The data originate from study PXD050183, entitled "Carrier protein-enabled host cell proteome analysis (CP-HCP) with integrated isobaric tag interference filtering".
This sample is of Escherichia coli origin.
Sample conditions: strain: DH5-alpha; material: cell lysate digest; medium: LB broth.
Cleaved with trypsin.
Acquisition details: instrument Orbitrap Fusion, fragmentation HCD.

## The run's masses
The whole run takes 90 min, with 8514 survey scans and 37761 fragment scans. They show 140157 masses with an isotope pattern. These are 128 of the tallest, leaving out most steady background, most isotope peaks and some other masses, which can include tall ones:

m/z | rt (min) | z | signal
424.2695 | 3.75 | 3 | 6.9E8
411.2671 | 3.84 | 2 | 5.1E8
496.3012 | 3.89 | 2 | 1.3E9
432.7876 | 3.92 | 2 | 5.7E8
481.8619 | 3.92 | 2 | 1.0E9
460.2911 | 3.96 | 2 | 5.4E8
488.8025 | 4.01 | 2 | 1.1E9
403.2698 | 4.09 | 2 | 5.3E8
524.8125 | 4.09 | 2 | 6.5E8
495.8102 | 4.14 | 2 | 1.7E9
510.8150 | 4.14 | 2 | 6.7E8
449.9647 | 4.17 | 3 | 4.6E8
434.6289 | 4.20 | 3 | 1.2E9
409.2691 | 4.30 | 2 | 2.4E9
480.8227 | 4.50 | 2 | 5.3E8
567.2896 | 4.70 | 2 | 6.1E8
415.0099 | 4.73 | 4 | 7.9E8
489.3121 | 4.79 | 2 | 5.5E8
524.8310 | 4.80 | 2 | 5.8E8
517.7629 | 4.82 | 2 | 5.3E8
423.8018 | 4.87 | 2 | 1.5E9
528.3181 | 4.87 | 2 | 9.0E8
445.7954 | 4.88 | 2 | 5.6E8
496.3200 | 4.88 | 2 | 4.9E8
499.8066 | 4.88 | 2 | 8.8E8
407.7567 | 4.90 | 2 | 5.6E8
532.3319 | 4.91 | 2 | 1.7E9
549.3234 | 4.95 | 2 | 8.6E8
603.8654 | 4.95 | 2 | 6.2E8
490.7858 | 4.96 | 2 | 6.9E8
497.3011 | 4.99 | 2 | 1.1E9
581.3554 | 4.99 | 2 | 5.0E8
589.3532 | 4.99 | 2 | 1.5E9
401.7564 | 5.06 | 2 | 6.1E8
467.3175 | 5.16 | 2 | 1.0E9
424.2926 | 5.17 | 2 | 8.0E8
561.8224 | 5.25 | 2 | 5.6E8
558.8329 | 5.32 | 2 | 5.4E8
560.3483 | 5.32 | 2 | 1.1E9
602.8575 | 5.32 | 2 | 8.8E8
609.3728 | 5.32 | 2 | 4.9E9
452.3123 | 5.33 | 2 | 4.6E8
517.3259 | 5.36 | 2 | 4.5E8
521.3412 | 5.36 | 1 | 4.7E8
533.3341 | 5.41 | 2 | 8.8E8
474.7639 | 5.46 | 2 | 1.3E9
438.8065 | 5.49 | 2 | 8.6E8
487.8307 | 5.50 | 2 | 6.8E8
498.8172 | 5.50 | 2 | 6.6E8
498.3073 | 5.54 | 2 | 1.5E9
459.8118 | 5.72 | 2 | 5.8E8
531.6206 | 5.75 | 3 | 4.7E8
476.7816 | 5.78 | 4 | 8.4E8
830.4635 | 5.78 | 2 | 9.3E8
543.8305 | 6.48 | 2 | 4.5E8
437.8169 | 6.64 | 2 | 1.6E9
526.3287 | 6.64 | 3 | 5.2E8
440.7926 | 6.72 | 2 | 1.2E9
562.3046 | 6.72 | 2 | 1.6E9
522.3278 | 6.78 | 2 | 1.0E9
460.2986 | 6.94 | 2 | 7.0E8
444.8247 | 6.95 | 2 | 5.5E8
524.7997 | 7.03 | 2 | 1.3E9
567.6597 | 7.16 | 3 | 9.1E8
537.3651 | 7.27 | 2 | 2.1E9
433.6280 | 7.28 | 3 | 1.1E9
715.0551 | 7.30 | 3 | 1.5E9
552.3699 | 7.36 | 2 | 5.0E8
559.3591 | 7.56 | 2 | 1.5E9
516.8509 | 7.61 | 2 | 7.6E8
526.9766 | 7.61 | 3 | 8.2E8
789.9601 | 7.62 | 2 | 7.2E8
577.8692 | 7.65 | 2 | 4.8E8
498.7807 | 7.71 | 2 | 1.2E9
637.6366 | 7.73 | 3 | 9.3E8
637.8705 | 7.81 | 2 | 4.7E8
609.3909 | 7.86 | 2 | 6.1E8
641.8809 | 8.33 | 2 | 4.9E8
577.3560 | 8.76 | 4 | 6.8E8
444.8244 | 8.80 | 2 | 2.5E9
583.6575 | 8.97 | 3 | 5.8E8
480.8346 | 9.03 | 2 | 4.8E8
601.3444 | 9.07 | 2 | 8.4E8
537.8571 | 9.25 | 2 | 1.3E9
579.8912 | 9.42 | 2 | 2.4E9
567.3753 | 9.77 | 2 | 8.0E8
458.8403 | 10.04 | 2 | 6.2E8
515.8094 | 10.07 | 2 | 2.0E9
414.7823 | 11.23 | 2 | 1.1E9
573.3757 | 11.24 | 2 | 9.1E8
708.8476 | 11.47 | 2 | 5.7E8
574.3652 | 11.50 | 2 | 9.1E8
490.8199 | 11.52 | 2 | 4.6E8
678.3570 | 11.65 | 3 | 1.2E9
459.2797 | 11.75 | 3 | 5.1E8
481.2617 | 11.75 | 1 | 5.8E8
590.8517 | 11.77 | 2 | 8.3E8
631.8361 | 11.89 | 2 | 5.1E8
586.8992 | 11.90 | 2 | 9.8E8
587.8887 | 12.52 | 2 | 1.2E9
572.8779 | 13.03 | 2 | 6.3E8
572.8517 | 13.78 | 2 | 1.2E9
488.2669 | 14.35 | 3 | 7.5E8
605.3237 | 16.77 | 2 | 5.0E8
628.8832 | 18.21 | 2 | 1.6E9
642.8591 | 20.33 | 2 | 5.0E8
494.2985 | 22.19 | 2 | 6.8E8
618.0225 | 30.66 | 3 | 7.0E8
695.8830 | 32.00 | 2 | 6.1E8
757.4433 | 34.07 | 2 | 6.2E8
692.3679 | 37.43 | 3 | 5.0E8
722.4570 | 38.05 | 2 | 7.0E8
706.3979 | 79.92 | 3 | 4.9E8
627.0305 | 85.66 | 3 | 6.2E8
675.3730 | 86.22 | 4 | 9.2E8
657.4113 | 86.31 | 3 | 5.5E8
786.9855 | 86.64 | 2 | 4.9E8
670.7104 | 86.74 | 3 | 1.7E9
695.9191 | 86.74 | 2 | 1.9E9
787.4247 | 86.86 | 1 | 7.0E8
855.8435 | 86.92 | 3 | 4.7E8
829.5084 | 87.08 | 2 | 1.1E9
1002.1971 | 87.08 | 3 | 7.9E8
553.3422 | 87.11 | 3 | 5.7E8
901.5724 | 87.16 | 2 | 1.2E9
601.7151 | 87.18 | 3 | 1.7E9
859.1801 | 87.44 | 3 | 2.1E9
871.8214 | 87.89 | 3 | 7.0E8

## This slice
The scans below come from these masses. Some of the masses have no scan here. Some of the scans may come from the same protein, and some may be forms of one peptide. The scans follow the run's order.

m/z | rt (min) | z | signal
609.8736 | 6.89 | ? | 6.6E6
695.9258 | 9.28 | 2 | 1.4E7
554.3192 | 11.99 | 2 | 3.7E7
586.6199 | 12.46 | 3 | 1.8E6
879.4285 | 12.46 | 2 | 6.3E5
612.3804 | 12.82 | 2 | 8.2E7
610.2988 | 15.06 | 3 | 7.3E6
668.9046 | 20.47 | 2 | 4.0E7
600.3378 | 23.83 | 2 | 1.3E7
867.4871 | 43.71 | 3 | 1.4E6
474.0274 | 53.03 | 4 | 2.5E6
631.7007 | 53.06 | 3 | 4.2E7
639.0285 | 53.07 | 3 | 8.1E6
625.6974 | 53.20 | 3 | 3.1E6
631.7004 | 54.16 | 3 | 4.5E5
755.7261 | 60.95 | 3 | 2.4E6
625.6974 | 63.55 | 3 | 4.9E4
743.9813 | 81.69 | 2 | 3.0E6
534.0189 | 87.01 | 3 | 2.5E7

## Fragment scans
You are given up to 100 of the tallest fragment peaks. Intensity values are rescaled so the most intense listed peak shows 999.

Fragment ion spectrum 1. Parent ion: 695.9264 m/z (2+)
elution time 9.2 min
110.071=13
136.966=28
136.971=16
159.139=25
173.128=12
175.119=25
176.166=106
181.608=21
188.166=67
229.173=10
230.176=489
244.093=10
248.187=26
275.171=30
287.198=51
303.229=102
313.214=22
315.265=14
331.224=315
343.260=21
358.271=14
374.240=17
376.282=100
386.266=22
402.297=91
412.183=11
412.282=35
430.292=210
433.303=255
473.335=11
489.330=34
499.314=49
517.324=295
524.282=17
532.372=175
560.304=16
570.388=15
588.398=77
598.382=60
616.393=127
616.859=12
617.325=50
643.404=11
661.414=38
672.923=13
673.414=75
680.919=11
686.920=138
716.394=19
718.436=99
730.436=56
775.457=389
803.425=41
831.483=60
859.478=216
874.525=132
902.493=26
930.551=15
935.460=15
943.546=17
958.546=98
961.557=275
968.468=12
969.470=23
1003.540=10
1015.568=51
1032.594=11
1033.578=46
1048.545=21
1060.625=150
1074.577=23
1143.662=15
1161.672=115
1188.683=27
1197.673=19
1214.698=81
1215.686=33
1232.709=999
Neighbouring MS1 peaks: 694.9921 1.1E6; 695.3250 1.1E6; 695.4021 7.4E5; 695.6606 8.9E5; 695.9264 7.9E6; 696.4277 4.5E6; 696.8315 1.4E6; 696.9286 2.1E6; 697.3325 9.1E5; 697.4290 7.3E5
Proposed peptide: [TMT6plex]-TVSVGGEVGK[TMT6plex]
Estimated confidence: very high
From: 4-deoxy-L-threo-5-hexosulose-uronate ketol-isomerase (kduI, Q46938)
Interpreted peaks: y6+ at 775.457, b1+ at 331.224, b3+ at 517.324, y8+ at 961.557, y2+ at 433.303, b7+ at 859.478, b2+ at 430.292, y3+ at 532.372, y9+ at 1060.625, precursor-H2O++ at 686.920, y7+ at 874.525, b4+ at 616.393, a1+ at 303.229, y1+ at 376.282, y5+ at 718.436, b8+ at 958.546, a2+ at 402.297, a4+ at 588.398, b5+ at 673.414, b4-H2O+ at 598.382, a7+ at 831.483, b6+ at 730.436, b9+ at 1015.568, b3-H2O+ at 499.314, y4+ at 661.414, b2-H2O+ at 412.282, a3+ at 489.330, y8-H2O+ at 943.546, a8+ at 930.551, y1-H2O+ at 358.271, y4-H2O+ at 643.404, internal GGE at 244.093

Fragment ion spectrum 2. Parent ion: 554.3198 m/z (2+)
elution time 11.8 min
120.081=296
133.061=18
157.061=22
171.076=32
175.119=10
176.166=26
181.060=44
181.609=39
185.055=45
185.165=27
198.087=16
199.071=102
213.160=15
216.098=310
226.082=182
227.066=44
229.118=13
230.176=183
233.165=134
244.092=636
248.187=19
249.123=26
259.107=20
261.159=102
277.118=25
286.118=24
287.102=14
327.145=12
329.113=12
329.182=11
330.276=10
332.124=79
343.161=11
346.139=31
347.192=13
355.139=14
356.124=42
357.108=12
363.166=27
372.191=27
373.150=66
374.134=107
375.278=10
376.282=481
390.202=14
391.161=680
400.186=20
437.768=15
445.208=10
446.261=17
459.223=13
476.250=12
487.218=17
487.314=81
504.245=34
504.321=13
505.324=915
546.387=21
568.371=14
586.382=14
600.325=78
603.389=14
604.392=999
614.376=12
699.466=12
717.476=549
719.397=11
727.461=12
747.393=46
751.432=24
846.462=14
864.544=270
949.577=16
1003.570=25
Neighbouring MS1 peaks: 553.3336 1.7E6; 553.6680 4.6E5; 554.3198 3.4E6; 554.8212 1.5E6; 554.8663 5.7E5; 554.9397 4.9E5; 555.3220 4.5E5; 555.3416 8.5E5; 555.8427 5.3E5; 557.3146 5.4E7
Proposed peptide: NEFLVEK[TMT6plex]
Estimated confidence: very high
From: 4-deoxy-L-threo-5-hexosulose-uronate ketol-isomerase (kduI, Q46938)
Interpreted peaks: y3+ at 604.392, y2+ at 505.324, b3+ at 391.161, b2+ at 244.092, y4+ at 717.476, y1+ at 376.282, a2+ at 216.098, F immonium at 120.081, y5+ at 864.544, b2-H2O+ at 226.082, internal FL-CO at 233.165, b3-NH3+ at 374.134, internal FL at 261.159, y2-H2O+ at 487.314, b3-H2O+ at 373.150, b2-NH3+ at 227.066, b4+ at 504.245, internal LV-CO at 185.165, a3+ at 363.166, internal EFL-H2O at 372.191, internal EF-CO at 249.123, internal EF at 277.118, internal EF-H2O at 259.107, b4-NH3+ at 487.218, internal LV at 213.160, internal EFL at 390.202, y3-H2O+ at 586.382, internal VE at 229.118, y4-H2O+ at 699.466, a4+ at 476.250

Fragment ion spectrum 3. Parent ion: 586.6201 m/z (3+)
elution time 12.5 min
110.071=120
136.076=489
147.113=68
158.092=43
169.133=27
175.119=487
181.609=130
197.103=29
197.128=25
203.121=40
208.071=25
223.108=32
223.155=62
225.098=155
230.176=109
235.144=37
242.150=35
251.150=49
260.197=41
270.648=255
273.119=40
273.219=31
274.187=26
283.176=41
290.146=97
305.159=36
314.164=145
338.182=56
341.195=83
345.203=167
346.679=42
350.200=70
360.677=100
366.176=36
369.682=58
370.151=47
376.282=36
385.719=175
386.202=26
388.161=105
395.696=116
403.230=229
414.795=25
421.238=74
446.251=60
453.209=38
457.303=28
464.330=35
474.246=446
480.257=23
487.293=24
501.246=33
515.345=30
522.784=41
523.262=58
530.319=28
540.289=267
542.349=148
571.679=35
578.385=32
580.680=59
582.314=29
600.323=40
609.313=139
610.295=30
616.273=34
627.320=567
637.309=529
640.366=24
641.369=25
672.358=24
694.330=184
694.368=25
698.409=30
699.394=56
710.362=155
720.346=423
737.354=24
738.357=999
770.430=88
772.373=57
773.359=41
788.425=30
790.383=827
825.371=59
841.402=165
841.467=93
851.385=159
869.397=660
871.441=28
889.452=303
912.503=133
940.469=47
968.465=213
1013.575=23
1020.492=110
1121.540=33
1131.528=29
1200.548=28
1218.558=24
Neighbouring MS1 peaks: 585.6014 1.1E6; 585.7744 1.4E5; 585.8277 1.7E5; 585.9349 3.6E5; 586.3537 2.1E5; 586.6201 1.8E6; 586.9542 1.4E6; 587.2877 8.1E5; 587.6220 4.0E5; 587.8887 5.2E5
Proposed peptide: [TMT6plex]-DEYTMVYSHIDR
Estimated confidence: very high
From: 4-deoxy-L-threo-5-hexosulose-uronate ketol-isomerase (kduI, Q46938)
Interpreted peaks: b4+ at 738.357, y6+ at 790.383, b5+ at 869.397, y5+ at 627.320, b3+ at 637.309, Y immonium at 136.076, y1+ at 175.119, b4-H2O+ at 720.346, y7+ at 889.452, y4+ at 540.289, y4++ at 270.648, y3+ at 403.230, b6+ at 968.465, a5+ at 841.402, b5-H2O+ at 851.385, internal SH at 225.098, y5++ at 314.164, a3+ at 609.313, H immonium at 110.071, y6++ at 395.696, y8+ at 1020.492, internal YSH at 388.161, y2+ at 290.146, internal HI-CO at 223.155, y4-NH3+ at 523.262, y6-H2O+ at 772.373, internal SHI at 338.182, internal HI at 251.150, a6+ at 940.469, internal YSH-H2O at 370.151, y1-NH3+ at 158.092, y6-NH3+ at 773.359, y2-NH3+ at 273.119, internal SHID at 453.209, y5-H2O++ at 305.159, internal HID at 366.176, y9+ at 1121.540, internal YSHI at 501.246, y5-NH3+ at 610.295, internal SH-CO at 197.103, b7+ at 1131.528, y7-H2O+ at 871.441, b8-H2O+ at 1200.548, y3-NH3+ at 386.202, b8+ at 1218.558

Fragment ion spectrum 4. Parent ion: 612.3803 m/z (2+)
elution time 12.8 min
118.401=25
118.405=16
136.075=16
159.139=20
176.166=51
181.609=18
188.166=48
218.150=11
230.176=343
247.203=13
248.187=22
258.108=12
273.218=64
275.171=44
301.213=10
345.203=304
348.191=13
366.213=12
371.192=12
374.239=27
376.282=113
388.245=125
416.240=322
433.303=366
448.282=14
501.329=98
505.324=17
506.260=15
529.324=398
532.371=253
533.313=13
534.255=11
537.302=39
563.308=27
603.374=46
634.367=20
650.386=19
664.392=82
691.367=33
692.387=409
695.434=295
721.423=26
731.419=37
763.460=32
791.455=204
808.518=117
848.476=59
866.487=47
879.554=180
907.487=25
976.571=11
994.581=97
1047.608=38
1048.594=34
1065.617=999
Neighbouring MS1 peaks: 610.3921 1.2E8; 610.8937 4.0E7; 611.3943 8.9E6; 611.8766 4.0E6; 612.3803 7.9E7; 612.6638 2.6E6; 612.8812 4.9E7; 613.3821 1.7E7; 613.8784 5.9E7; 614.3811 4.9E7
Proposed peptide: [TMT6plex]-DALYVGK[TMT6plex]
Estimated confidence: very high
From: 4-deoxy-L-threo-5-hexosulose-uronate ketol-isomerase (kduI, Q46938)
Interpreted peaks: b4+ at 692.387, b3+ at 529.324, y2+ at 433.303, b2+ at 416.240, b1+ at 345.203, y4+ at 695.434, y3+ at 532.371, b5+ at 791.455, y6+ at 879.554, a2+ at 388.245, y5+ at 808.518, y1+ at 376.282, a3+ at 501.329, a4+ at 664.392, b6+ at 848.476, precursor-H2O++ at 603.374, a5+ at 763.460, Y immonium at 136.075

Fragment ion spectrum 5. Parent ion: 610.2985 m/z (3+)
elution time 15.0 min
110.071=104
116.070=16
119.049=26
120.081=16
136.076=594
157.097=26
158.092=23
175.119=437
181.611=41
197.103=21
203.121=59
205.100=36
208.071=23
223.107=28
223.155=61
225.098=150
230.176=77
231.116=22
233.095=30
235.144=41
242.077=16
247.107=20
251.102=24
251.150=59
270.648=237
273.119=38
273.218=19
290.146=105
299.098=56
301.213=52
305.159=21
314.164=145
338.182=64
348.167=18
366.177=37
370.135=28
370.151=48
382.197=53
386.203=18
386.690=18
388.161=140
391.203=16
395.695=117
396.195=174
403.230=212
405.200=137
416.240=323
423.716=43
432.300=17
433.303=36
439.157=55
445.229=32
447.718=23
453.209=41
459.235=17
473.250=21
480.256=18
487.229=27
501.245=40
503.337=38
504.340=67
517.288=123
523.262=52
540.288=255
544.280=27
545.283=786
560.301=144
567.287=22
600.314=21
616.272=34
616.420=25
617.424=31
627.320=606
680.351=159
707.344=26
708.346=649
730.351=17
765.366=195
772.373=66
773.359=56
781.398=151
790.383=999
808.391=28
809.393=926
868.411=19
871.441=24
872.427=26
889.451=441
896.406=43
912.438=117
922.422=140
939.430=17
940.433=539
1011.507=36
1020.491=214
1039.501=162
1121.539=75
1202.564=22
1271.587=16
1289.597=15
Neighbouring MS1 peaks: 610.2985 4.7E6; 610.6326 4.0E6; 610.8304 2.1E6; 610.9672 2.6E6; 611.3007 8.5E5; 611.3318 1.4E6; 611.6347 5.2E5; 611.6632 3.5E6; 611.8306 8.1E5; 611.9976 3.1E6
Relative to scan 3, this peptide measures about 71.04 Da heavier. The peaks in common include scan 3's y4++, y5+, y5++, y6+, y6++, y7+, y8+ and y9+. Shifted by that mass: that scan's b3+ to 708.346 (b4+ here), b4+ to 809.393 (b5+ here), b5+ to 940.433 (b6+ here), b6+ to 1039.501 (b7+ here), b7+ to 1202.564 (b8+ here).
Proposed peptide: [TMT6plex]-ADEYTMVYSHIDR
Estimated confidence: very high
From: 4-deoxy-L-threo-5-hexosulose-uronate ketol-isomerase (kduI, Q46938)
Interpreted peaks: y6+ at 790.383, b5+ at 809.393, b4+ at 708.346, y5+ at 627.320, Y immonium at 136.076, b6+ at 940.433, y7+ at 889.451, y1+ at 175.119, y4+ at 540.288, y4++ at 270.648, y8+ at 1020.491, y3+ at 403.230, b7+ at 1039.501, internal SH at 225.098, y5++ at 314.164, internal YSH at 388.161, b6-H2O+ at 922.422, y6++ at 395.695, a6+ at 912.438, y2+ at 290.146, H immonium at 110.071, y9+ at 1121.539, y6-H2O+ at 772.373, internal SHI at 338.182, internal HI-CO at 223.155, internal MV-CO at 203.121, internal HI at 251.150, y6-NH3+ at 773.359, y4-NH3+ at 523.262, internal YSH-H2O at 370.151, internal SHID at 453.209, internal YSHI at 501.245, y2-NH3+ at 273.119, internal HID at 366.177, a7+ at 1011.507, internal TM-CO at 205.100, y7++ at 445.229, internal TM at 233.095, internal YS-CO at 223.107, internal VYSH at 487.229, y7-NH3+ at 872.427, internal YS at 251.102, y7-H2O+ at 871.441, y1-NH3+ at 158.092, internal MV at 231.116, b8+ at 1202.564, internal SH-CO at 197.103, y5-H2O++ at 305.159, y6-H2O++ at 386.690, y3-NH3+ at 386.203, b9-H2O+ at 1271.587, b9+ at 1289.597

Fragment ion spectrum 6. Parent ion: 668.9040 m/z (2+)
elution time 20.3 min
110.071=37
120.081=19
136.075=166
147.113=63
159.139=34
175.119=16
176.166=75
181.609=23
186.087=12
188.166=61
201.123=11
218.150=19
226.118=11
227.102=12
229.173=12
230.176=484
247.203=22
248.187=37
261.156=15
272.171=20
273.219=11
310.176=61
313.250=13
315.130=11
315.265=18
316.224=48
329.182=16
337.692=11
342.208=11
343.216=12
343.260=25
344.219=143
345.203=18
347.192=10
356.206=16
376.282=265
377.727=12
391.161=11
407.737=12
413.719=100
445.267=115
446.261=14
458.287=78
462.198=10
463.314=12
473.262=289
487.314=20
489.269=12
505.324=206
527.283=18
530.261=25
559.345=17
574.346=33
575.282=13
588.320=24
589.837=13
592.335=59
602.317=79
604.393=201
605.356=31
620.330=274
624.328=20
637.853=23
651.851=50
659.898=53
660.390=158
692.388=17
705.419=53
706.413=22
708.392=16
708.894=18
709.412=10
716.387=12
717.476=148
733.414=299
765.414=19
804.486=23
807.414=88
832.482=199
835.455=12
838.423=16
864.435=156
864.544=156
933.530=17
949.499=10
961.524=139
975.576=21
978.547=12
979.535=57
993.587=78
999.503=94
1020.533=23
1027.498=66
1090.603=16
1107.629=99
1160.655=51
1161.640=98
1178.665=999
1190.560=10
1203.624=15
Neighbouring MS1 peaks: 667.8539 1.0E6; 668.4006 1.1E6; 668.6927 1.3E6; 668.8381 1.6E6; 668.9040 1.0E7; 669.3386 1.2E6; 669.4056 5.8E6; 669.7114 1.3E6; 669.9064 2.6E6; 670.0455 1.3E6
Relative to scan 2, the neutral mass is about 229.17 Da heavier. Recurring here: scan 2's y1+, y2+, y3+, y4+ and y5+. Moved by the same mass: that scan's b2+ to 473.262, b3+ to 620.330, b4+ to 733.414.
Proposed peptide: [TMT6plex]-NEFLVEK[TMT6plex]
Estimated confidence: very high
From: 4-deoxy-L-threo-5-hexosulose-uronate ketol-isomerase (kduI, Q46938)
Interpreted peaks: b4+ at 733.414, b2+ at 473.262, b3+ at 620.330, y1+ at 376.282, y2+ at 505.324, y3+ at 604.393, b5+ at 832.482, precursor-NH3++ at 660.390, y5+ at 864.544, y4+ at 717.476, b1+ at 344.219, b6+ at 961.524, a2+ at 445.267, b3-H2O+ at 602.317, y6+ at 993.587, a3+ at 592.335, a4+ at 705.419, precursor-H2O++ at 659.898, a1+ at 316.224, a5+ at 804.486, y6-H2O+ at 975.576, y2-H2O+ at 487.314, F immonium at 120.081, a6+ at 933.530, b4-NH3+ at 716.387, internal LVE at 342.208

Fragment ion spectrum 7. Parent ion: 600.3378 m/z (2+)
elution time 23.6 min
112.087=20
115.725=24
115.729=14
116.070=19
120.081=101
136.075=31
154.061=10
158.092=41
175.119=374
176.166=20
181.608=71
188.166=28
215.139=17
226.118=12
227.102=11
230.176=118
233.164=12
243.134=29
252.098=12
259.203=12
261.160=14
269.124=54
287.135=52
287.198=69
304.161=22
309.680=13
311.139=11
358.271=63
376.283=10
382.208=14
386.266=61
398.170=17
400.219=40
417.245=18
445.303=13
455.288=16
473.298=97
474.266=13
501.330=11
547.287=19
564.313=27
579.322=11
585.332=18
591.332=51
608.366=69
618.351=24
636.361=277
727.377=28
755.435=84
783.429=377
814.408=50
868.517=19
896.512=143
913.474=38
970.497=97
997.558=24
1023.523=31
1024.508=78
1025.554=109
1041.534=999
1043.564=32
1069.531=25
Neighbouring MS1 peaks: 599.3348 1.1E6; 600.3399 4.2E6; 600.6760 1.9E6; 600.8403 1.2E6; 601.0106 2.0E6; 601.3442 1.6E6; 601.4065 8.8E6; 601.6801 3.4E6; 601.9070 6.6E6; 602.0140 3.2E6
Proposed peptide: [TMT6plex]-GVSYFLER
Estimated confidence: very high
From: 4-deoxy-L-threo-5-hexosulose-uronate ketol-isomerase (kduI, Q46938)
Interpreted peaks: b5+ at 783.429, y1+ at 175.119, b4+ at 636.361, b6+ at 896.512, b7+ at 1025.554, F immonium at 120.081, b3+ at 473.298, a2+ at 358.271, b2+ at 386.266, y2-NH3+ at 287.135, precursor-H2O++ at 591.332, y6+ at 814.408, y1-NH3+ at 158.092, y3-NH3+ at 400.219, y7+ at 913.474, Y immonium at 136.075, internal LE at 243.134, y5+ at 727.377, y4+ at 564.313, a7+ at 997.558, b4-H2O+ at 618.351, y2+ at 304.161, R-NH3 immonium at 112.087, a6+ at 868.517, y4-NH3+ at 547.287, y3+ at 417.245, internal SYF at 398.170, internal LE-CO at 215.139, b3-H2O+ at 455.288, internal FL at 261.160, a3+ at 445.303, internal FL-CO at 233.164, internal YF at 311.139

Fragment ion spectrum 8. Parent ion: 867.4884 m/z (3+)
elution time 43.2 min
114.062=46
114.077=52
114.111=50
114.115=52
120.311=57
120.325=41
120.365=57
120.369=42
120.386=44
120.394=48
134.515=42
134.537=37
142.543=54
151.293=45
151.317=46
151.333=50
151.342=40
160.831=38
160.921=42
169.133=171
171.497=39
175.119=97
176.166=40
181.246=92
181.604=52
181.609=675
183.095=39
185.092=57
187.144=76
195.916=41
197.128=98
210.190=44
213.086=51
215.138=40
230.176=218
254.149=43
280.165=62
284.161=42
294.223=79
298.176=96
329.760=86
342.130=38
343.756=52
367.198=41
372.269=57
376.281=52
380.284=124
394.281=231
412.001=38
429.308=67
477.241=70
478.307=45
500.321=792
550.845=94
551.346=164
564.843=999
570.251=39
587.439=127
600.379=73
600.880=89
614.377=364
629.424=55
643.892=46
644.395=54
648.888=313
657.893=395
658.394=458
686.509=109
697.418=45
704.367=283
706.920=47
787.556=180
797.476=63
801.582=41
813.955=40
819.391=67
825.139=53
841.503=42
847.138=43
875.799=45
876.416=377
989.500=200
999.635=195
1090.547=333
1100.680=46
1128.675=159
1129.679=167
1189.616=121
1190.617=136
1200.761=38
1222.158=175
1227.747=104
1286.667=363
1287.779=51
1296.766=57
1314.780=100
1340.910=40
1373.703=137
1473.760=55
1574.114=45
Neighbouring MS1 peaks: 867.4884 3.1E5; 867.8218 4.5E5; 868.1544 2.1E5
Proposed peptide: [TMT6plex]-K[TMT6plex]VTPDEVSPVTLGDNLTSNR
Estimated confidence: very high
From: 4-deoxy-L-threo-5-hexosulose-uronate ketol-isomerase (kduI, Q46938)
Interpreted peaks: b6++ at 564.843, b5++ at 500.321, b8++ iso1 at 658.394, b8++ at 657.893, y8+ at 876.416, b7++ at 614.377, y12+ at 1286.667, y10+ at 1090.547, b8-H2O++ at 648.888, y6+ at 704.367, b3++ at 394.281, y9+ at 989.500, b5+ at 999.635, b3+ at 787.556, b6+ iso1 at 1129.679, b6+ at 1128.675, y13+ at 1373.703, y11+ iso1 at 1190.617, b1+ at 587.439, y11+ at 1189.616, b2+ at 686.509, b7+ at 1227.747, b8+ at 1314.780, y1+ at 175.119, b1++ at 294.223, y4+ at 477.241, y7+ at 819.391, b11-H2O++ at 797.476, b8-H2O+ at 1296.766, b2++ at 343.756, a6+ at 1100.680, b9-H2O++ at 697.418, internal VSP at 284.161, internal PDE at 342.130

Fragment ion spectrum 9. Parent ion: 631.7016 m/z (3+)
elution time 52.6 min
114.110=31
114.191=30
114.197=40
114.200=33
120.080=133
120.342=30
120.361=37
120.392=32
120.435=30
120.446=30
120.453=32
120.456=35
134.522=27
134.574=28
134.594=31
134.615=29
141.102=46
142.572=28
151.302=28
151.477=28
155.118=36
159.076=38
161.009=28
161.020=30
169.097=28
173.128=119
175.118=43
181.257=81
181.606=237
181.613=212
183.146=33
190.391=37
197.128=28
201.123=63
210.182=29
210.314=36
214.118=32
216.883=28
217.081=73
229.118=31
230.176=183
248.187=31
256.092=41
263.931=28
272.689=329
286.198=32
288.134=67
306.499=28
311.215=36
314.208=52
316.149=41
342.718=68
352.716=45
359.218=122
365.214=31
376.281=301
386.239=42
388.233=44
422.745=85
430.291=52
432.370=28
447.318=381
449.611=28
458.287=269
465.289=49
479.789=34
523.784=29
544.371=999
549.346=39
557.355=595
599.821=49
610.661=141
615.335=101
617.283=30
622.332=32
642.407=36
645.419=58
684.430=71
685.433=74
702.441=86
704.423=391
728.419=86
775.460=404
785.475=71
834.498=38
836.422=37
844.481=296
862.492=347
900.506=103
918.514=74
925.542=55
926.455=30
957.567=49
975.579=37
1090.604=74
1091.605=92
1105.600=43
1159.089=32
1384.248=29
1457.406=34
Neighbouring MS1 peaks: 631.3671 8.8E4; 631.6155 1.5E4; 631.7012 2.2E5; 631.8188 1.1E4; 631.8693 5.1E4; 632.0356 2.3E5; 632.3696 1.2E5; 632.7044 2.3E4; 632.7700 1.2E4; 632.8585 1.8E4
Proposed peptide: [TMT6plex]-EVVFASIDTGTPAK[TMT6plex]
Estimated confidence: very high
From: 4-deoxy-L-threo-5-hexosulose-uronate ketol-isomerase (kduI, Q46938)
Interpreted peaks: y3+ at 544.371, b3+ at 557.355, b5+ at 775.460, b4+ at 704.423, y2+ at 447.318, b6+ at 862.492, y3++ at 272.689, y1+ at 376.281, b6-H2O+ at 844.481, b2+ at 458.287, F immonium at 120.080, b1+ at 359.218, internal SI-CO at 173.128, y7-H2O+ at 900.506, b8+ iso1 at 1091.605, y5+ at 702.441, y7+ at 918.514, b8+ at 1090.604, y5-H2O+ at 684.430, y6-H2O+ at 785.475, y5-H2O++ at 342.718, internal SI at 201.123, y4+ at 645.419, y4-H2O++ at 314.208, a2+ at 430.291, b7-H2O+ at 957.567, internal PA-CO at 141.102, internal AS at 159.076, a6+ at 834.498, b7+ at 975.579, internal PA at 169.097

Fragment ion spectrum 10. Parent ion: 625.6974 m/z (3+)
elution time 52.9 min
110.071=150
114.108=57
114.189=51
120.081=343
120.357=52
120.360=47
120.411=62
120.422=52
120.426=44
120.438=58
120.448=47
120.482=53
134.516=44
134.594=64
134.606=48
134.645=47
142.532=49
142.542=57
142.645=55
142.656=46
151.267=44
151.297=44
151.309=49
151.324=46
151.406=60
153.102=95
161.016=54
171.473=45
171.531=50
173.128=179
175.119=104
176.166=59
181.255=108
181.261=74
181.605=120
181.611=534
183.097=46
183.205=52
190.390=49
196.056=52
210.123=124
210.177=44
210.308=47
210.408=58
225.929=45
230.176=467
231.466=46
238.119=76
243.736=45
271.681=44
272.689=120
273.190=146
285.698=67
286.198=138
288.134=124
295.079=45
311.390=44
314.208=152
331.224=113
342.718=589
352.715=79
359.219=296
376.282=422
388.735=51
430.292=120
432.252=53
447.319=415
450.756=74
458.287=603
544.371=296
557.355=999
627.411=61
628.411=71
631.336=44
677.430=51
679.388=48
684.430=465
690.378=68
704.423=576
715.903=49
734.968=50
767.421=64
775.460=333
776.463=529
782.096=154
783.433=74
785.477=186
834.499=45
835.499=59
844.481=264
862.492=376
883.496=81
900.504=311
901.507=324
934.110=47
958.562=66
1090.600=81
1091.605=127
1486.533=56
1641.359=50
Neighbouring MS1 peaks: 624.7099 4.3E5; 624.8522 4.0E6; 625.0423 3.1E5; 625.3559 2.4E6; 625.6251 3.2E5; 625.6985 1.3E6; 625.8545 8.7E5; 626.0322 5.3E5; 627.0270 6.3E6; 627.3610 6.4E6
Compared with scan 9, this peptide measures about 18.01 Da lighter. Recurring here: that scan's b4+, b5+, b6+, b8+, y1+, y2+, y3+ and y3++. Shifted by that mass: scan 9's y4+ to 627.411, y5+ to 684.430, y7+ to 900.504.
Proposed peptide: [TMT6plex]-EVVFASIDTGT[Dehydrated]PAK[TMT6plex]
Estimated confidence: high
From: 4-deoxy-L-threo-5-hexosulose-uronate ketol-isomerase (kduI, Q46938)
Interpreted peaks: b3+ at 557.355, b2+ at 458.287, y5++ at 342.718, b4+ at 704.423, y5+ at 684.430, y1+ at 376.282, y2+ at 447.319, b6+ at 862.492, F immonium at 120.081, b5+ at 775.460, y7+ iso1 at 901.507, y7+ at 900.504, b1+ at 359.219, y3+ at 544.371, b6-H2O+ at 844.481, y6+ at 785.477, y4++ at 314.208, y3++ at 272.689, a2+ at 430.292, a1+ at 331.224, b8+ at 1090.600, internal GT[Dehydrated]P at 238.119, y7++ at 450.756, y4+ at 627.411, a6+ at 834.499

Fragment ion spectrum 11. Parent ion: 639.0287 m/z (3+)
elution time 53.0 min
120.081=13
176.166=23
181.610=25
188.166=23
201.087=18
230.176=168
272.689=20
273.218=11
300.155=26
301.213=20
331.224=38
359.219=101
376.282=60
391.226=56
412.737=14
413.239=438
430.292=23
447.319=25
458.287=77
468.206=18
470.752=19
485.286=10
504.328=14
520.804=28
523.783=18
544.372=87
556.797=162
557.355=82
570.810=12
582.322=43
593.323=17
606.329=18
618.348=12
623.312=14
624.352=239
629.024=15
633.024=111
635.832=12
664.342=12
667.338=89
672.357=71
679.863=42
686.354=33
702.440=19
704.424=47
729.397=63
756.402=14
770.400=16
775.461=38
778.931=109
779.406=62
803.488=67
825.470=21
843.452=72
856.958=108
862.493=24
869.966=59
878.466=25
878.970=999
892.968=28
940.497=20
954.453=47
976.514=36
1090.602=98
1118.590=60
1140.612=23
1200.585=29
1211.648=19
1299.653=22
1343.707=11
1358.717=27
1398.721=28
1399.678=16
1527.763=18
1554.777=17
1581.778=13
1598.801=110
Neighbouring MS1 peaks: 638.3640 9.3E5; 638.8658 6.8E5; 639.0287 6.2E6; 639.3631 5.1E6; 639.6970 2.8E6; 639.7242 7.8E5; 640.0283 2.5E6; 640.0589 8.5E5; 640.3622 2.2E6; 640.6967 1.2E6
Proposed peptide: unidentified

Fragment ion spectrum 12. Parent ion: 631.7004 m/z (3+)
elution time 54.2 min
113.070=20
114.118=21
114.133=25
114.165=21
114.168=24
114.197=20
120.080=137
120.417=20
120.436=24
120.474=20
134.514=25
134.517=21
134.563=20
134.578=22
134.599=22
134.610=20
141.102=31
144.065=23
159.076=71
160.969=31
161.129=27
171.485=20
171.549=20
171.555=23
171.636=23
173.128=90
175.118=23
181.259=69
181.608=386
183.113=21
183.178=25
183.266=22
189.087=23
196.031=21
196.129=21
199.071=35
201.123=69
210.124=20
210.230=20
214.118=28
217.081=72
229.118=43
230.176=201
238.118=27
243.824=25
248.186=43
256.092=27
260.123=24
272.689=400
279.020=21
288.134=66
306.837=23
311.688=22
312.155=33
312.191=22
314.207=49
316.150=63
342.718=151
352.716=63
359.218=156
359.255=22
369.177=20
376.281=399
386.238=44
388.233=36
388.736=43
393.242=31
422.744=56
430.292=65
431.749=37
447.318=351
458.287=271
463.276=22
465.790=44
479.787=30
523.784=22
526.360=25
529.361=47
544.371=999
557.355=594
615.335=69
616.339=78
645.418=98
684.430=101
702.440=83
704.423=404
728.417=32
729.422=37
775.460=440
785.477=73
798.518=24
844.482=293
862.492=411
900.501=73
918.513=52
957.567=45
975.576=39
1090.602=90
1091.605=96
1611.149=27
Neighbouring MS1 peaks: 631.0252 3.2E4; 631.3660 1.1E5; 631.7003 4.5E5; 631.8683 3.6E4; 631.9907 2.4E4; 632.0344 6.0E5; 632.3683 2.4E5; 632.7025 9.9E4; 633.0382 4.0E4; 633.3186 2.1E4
The same precursor as scan 9, but 2 min later. The peaks in common include that scan's b8+, y1+, y2+, y3+, y3++, y4+, y5+ and y7+.
Proposed peptide: [TMT6plex]-EVVFASIDTGTPAK[TMT6plex]
Estimated confidence: very high
From: 4-deoxy-L-threo-5-hexosulose-uronate ketol-isomerase (kduI, Q46938)
Interpreted peaks: y3+ at 544.371, b3+ at 557.355, b5+ at 775.460, b6+ at 862.492, b4+ at 704.423, y3++ at 272.689, y1+ at 376.281, y2+ at 447.318, b6-H2O+ at 844.482, b2+ at 458.287, b1+ at 359.218, y5-H2O++ at 342.718, F immonium at 120.080, y5-H2O+ at 684.430, y4+ at 645.418, b8+ iso1 at 1091.605, b8+ at 1090.602, y5+ at 702.440, y6-H2O+ at 785.477, y7-H2O+ at 900.501, internal DT at 217.081, internal AS at 159.076, a2+ at 430.292, y7+ at 918.513, y4-H2O++ at 314.207, a3+ at 529.361, b7-H2O+ at 957.567, b7+ at 975.576, y6-H2O++ at 393.242, y3-H2O+ at 526.360, internal DT-CO at 189.087, y1-NH3+ at 359.255

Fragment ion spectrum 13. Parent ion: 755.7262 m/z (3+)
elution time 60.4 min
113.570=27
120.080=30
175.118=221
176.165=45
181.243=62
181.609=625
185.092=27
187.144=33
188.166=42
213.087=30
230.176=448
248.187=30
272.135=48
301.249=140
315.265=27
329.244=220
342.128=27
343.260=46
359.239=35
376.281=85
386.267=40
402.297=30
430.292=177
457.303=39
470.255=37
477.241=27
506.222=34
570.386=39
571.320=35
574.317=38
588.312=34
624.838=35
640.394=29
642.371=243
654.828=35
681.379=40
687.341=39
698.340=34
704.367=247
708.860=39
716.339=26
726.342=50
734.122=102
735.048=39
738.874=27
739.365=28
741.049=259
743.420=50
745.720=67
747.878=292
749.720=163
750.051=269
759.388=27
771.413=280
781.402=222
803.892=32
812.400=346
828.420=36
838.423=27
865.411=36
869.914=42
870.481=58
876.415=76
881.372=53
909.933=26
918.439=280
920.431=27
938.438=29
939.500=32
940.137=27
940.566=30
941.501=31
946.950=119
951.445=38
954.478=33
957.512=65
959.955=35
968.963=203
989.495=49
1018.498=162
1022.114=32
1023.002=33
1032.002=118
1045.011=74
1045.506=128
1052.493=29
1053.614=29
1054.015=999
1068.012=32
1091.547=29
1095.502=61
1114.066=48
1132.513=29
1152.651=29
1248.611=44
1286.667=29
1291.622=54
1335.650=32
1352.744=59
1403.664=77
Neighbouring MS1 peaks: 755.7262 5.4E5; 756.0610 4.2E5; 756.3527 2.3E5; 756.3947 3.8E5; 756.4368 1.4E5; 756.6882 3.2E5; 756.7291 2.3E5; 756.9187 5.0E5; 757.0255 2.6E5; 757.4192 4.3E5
Proposed peptide: not identified

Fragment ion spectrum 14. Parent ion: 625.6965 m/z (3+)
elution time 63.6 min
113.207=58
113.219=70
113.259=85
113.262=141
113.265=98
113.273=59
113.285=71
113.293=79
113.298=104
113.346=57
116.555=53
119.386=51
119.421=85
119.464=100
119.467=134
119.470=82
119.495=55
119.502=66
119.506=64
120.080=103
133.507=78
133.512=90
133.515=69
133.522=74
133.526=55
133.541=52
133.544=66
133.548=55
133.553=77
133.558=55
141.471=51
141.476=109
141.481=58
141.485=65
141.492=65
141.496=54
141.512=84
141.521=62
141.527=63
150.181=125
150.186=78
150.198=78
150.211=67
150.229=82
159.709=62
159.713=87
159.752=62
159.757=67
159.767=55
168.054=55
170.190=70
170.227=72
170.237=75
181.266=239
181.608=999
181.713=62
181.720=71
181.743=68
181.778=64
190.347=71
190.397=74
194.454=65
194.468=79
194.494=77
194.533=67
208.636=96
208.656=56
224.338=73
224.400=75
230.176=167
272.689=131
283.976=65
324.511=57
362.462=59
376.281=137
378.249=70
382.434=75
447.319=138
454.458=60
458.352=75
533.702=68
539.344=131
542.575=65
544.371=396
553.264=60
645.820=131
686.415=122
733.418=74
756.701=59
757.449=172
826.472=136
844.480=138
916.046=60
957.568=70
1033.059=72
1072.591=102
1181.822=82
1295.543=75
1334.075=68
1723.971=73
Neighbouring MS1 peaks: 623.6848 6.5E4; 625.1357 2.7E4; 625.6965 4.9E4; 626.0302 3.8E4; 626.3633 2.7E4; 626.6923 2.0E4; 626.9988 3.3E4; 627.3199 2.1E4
Same precursor as scan 10, but 11 min later. A modification may sit on another residue here, which would move the fragments between the two sites. Recurring here: scan 10's y1+, y2+, y3+ and y3++.
Proposed peptide: [TMT6plex]-E[Dehydrated]VVFASIDTGTPAK[TMT6plex]
Estimated confidence: high
From: 4-deoxy-L-threo-5-hexosulose-uronate ketol-isomerase (kduI, Q46938)
Interpreted peaks: y3+ at 544.371, b5+ at 757.449, b6+ at 844.480, y2+ at 447.319, y1+ at 376.281, b6-H2O+ at 826.472, y3++ at 272.689, b3+ at 539.344, b4+ at 686.415, F immonium at 120.080, b8+ at 1072.591, b7+ at 957.568

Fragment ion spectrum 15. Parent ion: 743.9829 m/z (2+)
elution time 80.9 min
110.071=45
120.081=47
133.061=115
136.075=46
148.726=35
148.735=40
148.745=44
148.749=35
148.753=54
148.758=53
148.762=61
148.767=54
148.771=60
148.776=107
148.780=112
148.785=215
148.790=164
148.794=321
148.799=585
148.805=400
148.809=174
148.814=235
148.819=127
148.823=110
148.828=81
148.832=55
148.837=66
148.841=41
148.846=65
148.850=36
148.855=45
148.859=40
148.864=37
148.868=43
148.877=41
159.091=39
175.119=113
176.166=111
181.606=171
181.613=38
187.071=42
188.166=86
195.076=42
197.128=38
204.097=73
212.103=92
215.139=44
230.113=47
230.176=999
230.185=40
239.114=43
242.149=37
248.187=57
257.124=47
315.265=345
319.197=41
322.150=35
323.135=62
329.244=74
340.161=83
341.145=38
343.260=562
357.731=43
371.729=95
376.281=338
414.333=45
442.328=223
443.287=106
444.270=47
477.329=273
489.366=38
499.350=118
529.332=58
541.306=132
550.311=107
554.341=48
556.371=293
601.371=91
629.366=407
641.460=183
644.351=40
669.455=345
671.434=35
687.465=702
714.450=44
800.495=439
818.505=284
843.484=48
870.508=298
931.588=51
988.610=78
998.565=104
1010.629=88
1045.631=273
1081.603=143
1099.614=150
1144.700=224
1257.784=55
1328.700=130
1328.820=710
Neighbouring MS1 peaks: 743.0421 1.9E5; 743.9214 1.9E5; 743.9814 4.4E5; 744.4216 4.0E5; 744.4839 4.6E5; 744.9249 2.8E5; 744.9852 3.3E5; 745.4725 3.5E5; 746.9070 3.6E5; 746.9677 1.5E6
Proposed peptide: [TMT6plex]-IVGGIMPITK[TMT6plex]
Estimated confidence: very high
From: 4-deoxy-L-threo-5-hexosulose-uronate ketol-isomerase (kduI, Q46938)
Interpreted peaks: y4+ at 687.465, b1+ at 343.260, b6+ at 800.495, b5+ at 669.455, a1+ at 315.265, y1+ at 376.281, b4+ at 556.371, y5+ at 818.505, y2+ at 477.329, y8+ at 1045.631, y9+ at 1144.700, b2+ at 442.328, a5+ at 641.460, b3+ at 499.350, b8+ at 1010.629, y7+ at 988.610, y6+ at 931.588, a2+ at 414.333

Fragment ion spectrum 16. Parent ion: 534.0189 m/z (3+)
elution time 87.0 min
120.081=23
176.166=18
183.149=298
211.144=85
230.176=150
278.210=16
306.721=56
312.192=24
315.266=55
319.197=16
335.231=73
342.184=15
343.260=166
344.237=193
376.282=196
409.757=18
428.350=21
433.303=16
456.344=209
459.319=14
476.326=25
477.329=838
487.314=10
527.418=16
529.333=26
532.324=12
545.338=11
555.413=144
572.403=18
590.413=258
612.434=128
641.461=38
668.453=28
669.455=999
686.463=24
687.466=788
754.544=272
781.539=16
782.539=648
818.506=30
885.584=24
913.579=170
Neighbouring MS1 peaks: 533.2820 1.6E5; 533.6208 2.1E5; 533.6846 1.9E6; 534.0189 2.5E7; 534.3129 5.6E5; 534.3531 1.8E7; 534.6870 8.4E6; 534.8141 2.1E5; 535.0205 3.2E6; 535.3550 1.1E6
Compared with scan 15, the neutral mass is about 113.08 Da heavier. Recurring here: scan 15's b1+, y1+, y2+, y4+ and y5+. Shifted by that mass: scan 15's b2+ to 555.413 (b3+ here), b3+ to 612.434 (b4+ here), b4+ to 669.455 (b5+ here), b5+ to 782.539 (b6+ here), b6+ to 913.579 (b7+ here).
Proposed peptide: [TMT6plex]-IIVGGIMPITK[TMT6plex]
Estimated confidence: very high
From: 4-deoxy-L-threo-5-hexosulose-uronate ketol-isomerase (kduI, Q46938)
Interpreted peaks: b5+ at 669.455, y2+ at 477.329, y4+ at 687.466, b6+ at 782.539, internal PI-CO at 183.149, a6+ at 754.544, y3+ at 590.413, b2+ at 456.344, y1+ at 376.282, y4++ at 344.237, b7+ at 913.579, b1+ at 343.260, b3+ at 555.413, b4+ at 612.434, internal PI at 211.144, y4-H2O++ at 335.231, a1+ at 315.266, a5+ at 641.461, y5+ at 818.506, a7+ at 885.584, a2+ at 428.350, y3-H2O+ at 572.403, y5++ at 409.757, a3+ at 527.418, y2-H2O+ at 459.319

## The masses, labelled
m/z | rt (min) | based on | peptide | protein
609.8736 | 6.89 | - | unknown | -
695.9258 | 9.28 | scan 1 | [TMT6plex]-TVSVGGEVGK[TMT6plex] | kduI
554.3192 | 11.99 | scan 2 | NEFLVEK[TMT6plex] | kduI
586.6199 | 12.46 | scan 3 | [TMT6plex]-DEYTMVYSHIDR | kduI
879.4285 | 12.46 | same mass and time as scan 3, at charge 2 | [TMT6plex]-DEYTMVYSHIDR | kduI
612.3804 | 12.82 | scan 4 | [TMT6plex]-DALYVGK[TMT6plex] | kduI
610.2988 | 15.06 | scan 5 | [TMT6plex]-ADEYTMVYSHIDR | kduI
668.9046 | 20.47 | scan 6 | [TMT6plex]-NEFLVEK[TMT6plex] | kduI
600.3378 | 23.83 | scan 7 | [TMT6plex]-GVSYFLER | kduI
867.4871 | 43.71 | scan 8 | [TMT6plex]-K[TMT6plex]VTPDEVSPVTLGDNLTSNR | kduI
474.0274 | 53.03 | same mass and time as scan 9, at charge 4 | [TMT6plex]-EVVFASIDTGTPAK[TMT6plex] | kduI
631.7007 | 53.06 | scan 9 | [TMT6plex]-EVVFASIDTGTPAK[TMT6plex] | kduI
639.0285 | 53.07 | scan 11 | unknown | -
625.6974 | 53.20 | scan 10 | [TMT6plex]-EVVFASIDTGT[Dehydrated]PAK[TMT6plex] | kduI
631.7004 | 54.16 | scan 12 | [TMT6plex]-EVVFASIDTGTPAK[TMT6plex] | kduI
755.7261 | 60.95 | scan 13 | unknown | -
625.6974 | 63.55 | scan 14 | [TMT6plex]-E[Dehydrated]VVFASIDTGTPAK[TMT6plex] | kduI
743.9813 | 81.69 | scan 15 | [TMT6plex]-IVGGIMPITK[TMT6plex] | kduI
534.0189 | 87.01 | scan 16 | [TMT6plex]-IIVGGIMPITK[TMT6plex] | kduI

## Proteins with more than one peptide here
- Scans 1, 2, 3, 4, 5, 6, 7, 8, 9, 10, 12, 14, 15 and 16: 10 peptides of 4-deoxy-L-threo-5-hexosulose-uronate ketol-isomerase (kduI, Q46938). These scans cover residues 22-28, 32-65, 68-75, 102-108, 112-125 and 141-160 of its 278 residues.